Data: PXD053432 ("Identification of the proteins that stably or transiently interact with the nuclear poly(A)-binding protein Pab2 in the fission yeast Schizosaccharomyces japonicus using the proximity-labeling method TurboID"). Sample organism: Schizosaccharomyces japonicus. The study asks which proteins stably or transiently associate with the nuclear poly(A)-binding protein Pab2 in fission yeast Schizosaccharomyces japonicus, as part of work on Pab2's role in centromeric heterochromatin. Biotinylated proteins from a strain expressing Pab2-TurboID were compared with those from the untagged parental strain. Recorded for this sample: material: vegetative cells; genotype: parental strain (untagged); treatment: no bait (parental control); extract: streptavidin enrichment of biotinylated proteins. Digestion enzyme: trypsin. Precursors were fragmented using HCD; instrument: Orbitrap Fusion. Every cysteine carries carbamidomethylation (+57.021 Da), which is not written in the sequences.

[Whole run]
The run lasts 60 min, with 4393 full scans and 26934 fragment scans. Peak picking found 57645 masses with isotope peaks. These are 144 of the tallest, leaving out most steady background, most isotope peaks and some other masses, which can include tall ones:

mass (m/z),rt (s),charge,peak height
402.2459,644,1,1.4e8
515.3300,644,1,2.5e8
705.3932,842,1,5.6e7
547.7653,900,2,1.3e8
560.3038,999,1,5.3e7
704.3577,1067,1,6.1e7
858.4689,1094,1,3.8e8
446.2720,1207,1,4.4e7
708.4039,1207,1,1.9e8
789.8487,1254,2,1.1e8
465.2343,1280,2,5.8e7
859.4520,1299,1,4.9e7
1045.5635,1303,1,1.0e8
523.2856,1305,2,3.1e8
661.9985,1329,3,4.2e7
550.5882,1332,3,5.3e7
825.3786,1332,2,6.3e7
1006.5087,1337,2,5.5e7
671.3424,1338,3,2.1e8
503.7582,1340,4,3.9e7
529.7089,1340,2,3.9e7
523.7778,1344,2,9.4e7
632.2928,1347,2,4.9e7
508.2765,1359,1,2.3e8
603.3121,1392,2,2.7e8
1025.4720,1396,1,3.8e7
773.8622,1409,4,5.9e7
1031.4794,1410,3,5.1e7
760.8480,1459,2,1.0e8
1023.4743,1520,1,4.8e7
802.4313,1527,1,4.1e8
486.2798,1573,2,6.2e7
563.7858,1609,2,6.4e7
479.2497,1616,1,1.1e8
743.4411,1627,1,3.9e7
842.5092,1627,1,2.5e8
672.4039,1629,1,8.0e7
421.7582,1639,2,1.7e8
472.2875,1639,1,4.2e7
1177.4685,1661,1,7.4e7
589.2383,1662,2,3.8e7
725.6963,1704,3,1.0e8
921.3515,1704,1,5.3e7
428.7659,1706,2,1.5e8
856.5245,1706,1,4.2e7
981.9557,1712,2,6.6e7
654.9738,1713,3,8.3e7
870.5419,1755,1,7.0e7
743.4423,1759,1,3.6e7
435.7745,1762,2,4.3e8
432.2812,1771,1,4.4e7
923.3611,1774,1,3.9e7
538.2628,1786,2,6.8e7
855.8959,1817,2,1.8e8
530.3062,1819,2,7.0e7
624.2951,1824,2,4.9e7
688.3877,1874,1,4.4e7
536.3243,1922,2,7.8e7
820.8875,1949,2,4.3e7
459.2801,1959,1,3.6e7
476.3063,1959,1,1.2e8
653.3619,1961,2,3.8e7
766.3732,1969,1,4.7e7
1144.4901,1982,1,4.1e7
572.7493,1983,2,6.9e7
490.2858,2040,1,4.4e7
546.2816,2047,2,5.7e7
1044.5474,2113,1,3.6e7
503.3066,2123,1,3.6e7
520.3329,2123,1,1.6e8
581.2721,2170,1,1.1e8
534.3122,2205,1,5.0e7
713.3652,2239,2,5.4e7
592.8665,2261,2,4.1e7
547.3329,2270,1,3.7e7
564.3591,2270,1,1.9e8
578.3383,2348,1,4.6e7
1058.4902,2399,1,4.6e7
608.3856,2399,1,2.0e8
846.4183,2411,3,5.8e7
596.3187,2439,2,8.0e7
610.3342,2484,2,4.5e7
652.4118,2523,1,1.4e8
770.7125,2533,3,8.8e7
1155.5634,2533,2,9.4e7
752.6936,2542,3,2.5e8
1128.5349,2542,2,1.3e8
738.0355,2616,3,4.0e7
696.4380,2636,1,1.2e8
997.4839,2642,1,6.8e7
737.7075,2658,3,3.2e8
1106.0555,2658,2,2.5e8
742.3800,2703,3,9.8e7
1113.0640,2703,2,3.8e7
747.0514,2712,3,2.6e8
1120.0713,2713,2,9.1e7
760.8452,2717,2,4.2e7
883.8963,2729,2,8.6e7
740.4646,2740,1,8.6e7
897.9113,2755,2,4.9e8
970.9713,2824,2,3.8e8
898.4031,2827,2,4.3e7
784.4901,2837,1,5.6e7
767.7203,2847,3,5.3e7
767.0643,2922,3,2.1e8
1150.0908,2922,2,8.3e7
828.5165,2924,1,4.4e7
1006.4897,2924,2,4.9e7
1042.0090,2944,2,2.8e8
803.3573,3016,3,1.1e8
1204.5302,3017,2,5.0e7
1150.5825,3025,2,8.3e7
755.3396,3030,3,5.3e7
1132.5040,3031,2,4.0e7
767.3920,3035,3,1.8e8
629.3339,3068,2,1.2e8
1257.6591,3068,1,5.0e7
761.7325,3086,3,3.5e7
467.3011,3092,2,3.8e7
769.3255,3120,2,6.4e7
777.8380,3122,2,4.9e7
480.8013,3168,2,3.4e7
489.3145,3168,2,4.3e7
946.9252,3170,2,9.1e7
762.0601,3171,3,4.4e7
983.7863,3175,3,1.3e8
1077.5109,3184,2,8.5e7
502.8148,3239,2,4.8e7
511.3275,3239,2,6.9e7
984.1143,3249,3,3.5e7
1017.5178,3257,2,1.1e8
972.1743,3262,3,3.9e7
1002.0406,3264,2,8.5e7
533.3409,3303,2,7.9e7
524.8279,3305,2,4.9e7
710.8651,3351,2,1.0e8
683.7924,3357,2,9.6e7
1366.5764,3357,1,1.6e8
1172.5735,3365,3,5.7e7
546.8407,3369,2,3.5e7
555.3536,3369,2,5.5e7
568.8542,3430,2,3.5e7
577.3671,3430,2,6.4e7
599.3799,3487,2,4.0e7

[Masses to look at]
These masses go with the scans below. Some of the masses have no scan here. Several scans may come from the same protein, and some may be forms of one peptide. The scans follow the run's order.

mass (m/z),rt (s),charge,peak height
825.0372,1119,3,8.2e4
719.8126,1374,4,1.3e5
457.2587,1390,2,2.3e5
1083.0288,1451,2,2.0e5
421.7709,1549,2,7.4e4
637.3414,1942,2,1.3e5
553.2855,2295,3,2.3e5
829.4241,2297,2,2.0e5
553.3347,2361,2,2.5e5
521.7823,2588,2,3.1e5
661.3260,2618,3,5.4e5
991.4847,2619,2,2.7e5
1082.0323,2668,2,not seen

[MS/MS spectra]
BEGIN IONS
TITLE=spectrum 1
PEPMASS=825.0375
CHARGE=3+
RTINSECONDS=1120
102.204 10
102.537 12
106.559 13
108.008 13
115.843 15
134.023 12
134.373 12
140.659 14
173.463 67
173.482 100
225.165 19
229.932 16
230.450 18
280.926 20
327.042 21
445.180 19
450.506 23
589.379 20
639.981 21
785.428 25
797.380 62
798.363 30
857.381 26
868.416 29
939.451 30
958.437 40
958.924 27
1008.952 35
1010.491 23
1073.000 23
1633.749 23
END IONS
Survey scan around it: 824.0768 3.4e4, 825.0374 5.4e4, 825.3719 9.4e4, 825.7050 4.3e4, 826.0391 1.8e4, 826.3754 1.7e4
First choice: AEQQTTTTEGDAETAAAPSHAEEK
Conf.: fairly high
Peak annotations:
797.380  y7
868.416  y8
939.451  y9
1010.491  y10
857.381  y17²⁺
958.437  y19²⁺
1008.952  y20²⁺

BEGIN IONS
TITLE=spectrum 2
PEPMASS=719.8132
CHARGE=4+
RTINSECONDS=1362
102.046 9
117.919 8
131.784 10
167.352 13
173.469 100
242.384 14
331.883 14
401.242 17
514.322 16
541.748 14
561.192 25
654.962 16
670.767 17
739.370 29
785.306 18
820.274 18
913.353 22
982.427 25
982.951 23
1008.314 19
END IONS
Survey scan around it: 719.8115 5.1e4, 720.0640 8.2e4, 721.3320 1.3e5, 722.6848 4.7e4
First choice: SEESHSQQPSNEITHDDSQPSFSSSK selected as M+1
Conf.: low
Peak annotations:
739.370  y7
654.962  y18³⁺
785.306  b7
913.353  b8
670.767  b12²⁺

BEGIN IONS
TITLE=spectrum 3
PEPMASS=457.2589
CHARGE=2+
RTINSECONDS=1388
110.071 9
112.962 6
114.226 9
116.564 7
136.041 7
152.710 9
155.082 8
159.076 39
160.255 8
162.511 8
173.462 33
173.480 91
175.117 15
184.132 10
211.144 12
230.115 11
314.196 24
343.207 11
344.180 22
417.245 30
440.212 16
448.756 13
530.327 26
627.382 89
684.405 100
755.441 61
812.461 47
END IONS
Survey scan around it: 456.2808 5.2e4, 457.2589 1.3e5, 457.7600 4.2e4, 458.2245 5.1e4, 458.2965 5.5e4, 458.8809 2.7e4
First choice: TGAGPILER
Conf.: high
Peak annotations:
175.117  y1
417.245  y3
530.327  y4
627.382  y5
314.196  y5²⁺
684.405  y6
755.441  y7
812.461  y8
159.076  b2
230.115  b3
155.082  GP internal
211.144  PI internal

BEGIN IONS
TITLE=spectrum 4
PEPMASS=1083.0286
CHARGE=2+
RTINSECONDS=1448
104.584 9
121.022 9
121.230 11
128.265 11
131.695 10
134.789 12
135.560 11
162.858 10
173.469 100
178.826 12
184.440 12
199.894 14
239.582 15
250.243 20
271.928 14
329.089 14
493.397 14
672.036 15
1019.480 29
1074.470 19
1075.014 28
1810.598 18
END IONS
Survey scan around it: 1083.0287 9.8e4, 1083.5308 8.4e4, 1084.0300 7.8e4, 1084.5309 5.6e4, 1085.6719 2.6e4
First choice: no reliable match

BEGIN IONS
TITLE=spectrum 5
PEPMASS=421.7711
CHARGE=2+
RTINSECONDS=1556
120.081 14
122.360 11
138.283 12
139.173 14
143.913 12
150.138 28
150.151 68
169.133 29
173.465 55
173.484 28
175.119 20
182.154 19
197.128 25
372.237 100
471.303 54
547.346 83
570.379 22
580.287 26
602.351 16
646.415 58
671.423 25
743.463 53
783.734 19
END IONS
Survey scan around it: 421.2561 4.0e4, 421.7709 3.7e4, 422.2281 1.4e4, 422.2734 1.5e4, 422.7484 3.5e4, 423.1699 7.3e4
First choice: VPVLVSTK
Conf.: fairly high
Peak annotations:
547.346  y5
646.415  y6
743.463  y7
372.237  y7²⁺
197.128  b2
169.133  a2

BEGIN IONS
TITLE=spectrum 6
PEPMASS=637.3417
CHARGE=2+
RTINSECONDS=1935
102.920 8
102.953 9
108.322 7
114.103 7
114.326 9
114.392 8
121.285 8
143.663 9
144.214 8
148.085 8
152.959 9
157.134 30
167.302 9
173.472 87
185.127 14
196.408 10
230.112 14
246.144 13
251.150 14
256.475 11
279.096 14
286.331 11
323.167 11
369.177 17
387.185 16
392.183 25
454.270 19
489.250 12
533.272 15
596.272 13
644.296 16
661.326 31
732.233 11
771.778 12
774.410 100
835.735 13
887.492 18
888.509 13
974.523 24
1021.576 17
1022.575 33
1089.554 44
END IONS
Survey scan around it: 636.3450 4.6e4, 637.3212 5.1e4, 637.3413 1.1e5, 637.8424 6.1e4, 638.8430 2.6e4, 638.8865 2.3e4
First choice: ALDSIIQQSGNK
Conf.: high
Peak annotations:
533.272  y5
661.326  y6
774.410  y7
887.492  y8
974.523  y9
1089.554  y10
185.127  b2
387.185  b4
644.296  y6-NH3
369.177  b4-H2O
157.134  a2

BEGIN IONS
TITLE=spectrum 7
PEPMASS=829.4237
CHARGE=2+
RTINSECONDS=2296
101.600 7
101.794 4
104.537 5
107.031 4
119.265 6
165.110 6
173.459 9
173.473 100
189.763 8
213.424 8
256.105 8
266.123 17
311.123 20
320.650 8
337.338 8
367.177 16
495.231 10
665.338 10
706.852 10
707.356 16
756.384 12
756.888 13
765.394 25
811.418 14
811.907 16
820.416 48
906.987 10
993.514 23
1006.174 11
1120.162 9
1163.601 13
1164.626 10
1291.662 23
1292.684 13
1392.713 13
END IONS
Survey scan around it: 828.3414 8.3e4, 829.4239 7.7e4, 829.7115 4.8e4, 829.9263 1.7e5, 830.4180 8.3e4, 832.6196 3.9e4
First choice: GAHTGAGLGNSFLSNVR
Conf.: fairly high
Peak annotations:
993.514  y9
1163.601  y11
1291.662  y13
1392.713  y14
765.394  y15²⁺
266.123  b3
367.177  b4
495.231  b6
665.338  b8
756.384  y15-H2O²⁺
756.888  y15-NH3²⁺
820.416  p-H2O²⁺

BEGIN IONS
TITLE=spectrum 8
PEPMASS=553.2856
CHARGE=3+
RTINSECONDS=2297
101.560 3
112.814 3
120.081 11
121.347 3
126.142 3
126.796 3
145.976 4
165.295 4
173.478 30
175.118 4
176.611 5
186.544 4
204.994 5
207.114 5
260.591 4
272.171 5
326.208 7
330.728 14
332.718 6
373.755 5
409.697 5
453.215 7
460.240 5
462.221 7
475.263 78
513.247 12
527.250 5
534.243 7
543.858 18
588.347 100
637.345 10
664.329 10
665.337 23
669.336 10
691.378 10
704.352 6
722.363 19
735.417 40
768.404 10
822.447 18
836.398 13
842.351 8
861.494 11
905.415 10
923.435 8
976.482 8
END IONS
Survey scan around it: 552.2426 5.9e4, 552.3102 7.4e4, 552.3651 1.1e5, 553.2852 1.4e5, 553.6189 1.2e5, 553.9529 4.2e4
First choice: GAHTGAGLGNSFLSNVR
Conf.: fairly high
Peak annotations:
175.118  y1
475.263  y4
588.347  y5
735.417  y6
822.447  y7
665.337  b8
722.363  b9
836.398  b10
923.435  b11
462.221  b11²⁺
460.240  y8-NH3²⁺
976.482  y9-NH3
534.243  b7-H2O
704.352  b9-H2O
409.697  b10-H2O²⁺
905.415  b11-H2O
453.215  b11-H2O²⁺
637.345  a8
120.081  immonium F

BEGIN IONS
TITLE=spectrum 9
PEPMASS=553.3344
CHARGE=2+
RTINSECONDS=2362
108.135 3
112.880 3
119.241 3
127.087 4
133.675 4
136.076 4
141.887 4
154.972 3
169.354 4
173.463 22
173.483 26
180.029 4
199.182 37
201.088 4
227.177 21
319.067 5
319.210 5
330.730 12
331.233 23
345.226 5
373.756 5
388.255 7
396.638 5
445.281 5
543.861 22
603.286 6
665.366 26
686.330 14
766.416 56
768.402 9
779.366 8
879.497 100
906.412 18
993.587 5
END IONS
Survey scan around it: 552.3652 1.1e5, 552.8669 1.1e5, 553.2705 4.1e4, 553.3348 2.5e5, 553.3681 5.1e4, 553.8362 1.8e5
First choice: IIITGYNALK
Conf.: high
Peak annotations:
331.233  y3
445.281  y4
665.366  y6
766.416  y7
879.497  y8
227.177  b2
199.182  a2
136.076  immonium Y

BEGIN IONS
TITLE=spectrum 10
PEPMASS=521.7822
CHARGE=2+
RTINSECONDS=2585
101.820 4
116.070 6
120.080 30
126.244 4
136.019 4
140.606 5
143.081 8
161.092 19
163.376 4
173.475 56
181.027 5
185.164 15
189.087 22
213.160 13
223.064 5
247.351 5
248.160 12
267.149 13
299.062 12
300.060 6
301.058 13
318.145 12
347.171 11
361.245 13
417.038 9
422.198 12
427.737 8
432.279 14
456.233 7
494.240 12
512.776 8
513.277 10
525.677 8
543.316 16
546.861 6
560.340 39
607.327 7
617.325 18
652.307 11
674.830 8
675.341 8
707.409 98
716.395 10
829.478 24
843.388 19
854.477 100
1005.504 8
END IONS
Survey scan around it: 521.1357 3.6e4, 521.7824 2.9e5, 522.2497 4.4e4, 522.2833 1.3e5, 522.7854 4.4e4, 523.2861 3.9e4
First choice: STFFQAITK
Conf.: high
Peak annotations:
248.160  y2
361.245  y3
432.279  y4
560.340  y5
707.409  y6
854.477  y7
427.737  y7²⁺
189.087  b2
543.316  y5-NH3
318.145  b3-H2O
161.092  a2
512.776  p-H2O²⁺
347.171  FQA internal
494.240  FFQA internal
120.080  immonium F
513.277  p-H2O²⁺ M+1

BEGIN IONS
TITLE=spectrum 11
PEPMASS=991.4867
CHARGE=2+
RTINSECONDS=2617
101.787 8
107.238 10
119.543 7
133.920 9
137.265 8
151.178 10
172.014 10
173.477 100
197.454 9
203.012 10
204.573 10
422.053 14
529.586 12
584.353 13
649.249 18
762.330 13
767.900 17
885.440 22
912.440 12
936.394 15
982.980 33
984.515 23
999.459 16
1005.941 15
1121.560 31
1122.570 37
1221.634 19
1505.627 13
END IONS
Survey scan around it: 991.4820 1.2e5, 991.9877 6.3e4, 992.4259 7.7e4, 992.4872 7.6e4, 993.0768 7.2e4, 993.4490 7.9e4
First choice: AFDDAEIVHVEGDVNPVR
Conf.: fairly high
Peak annotations:
584.353  y5
885.440  y8
984.515  y9
1121.560  y10
649.249  b6
762.330  b7
982.980  p-NH3²⁺
1122.570  y10 M+1

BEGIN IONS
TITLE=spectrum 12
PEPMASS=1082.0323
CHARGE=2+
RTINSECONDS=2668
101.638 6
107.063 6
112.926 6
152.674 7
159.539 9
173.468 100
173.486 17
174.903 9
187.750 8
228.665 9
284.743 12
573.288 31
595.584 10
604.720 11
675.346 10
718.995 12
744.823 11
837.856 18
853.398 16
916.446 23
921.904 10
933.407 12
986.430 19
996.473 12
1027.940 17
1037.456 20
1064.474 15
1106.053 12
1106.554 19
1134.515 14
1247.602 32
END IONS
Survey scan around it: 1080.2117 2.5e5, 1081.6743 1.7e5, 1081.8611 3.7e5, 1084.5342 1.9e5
First choice: SVLGNPANYPYATIEPEEAK
Conf.: low
Peak annotations:
573.288  y5
916.446  b9
1247.602  b12
996.473  b10-NH3

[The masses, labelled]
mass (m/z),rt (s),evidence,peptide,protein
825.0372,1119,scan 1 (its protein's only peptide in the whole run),AEQQTTTTEGDAETAAAPSHAEEK,Fungal protein (B6JW26) (rests on one peptide)
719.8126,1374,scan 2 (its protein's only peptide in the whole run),SEESHSQQPSNEITHDDSQPSFSSSK selected as M+1 (uncertain),"Fungal protein (B6JW26), if the peptide is right (rests on one peptide)"
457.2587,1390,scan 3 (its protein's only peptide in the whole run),TGAGPILER,sla1 (rests on one peptide)
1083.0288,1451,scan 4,unknown,-
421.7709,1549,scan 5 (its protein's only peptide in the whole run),VPVLVSTK,rlp24 (rests on one peptide)
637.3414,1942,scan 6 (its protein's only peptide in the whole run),ALDSIIQQSGNK,GTPase activating protein (B6K3S7) (rests on one peptide)
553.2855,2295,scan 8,GAHTGAGLGNSFLSNVR,Obg-like ATPase 1 (B6K7Z9)
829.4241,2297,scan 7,GAHTGAGLGNSFLSNVR,Obg-like ATPase 1 (B6K7Z9)
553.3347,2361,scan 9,IIITGYNALK,Obg-like ATPase 1 (B6K7Z9)
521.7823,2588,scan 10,STFFQAITK,Obg-like ATPase 1 (B6K7Z9)
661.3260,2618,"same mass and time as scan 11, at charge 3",AFDDAEIVHVEGDVNPVR,Obg-like ATPase 1 (B6K7Z9)
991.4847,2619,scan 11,AFDDAEIVHVEGDVNPVR,Obg-like ATPase 1 (B6K7Z9)
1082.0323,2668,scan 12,SVLGNPANYPYATIEPEEAK (uncertain),"Obg-like ATPase 1 (B6K7Z9), if the peptide is right"

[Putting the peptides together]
- Scans 7, 8, 9, 10 and 11: 4 peptides of Obg-like ATPase 1 (SJAG_04874, B6K7Z9). These scans cover residues 34-42, 98-114, 125-142 and 297-306 of its 392 residues. Scan 12 may belong here too.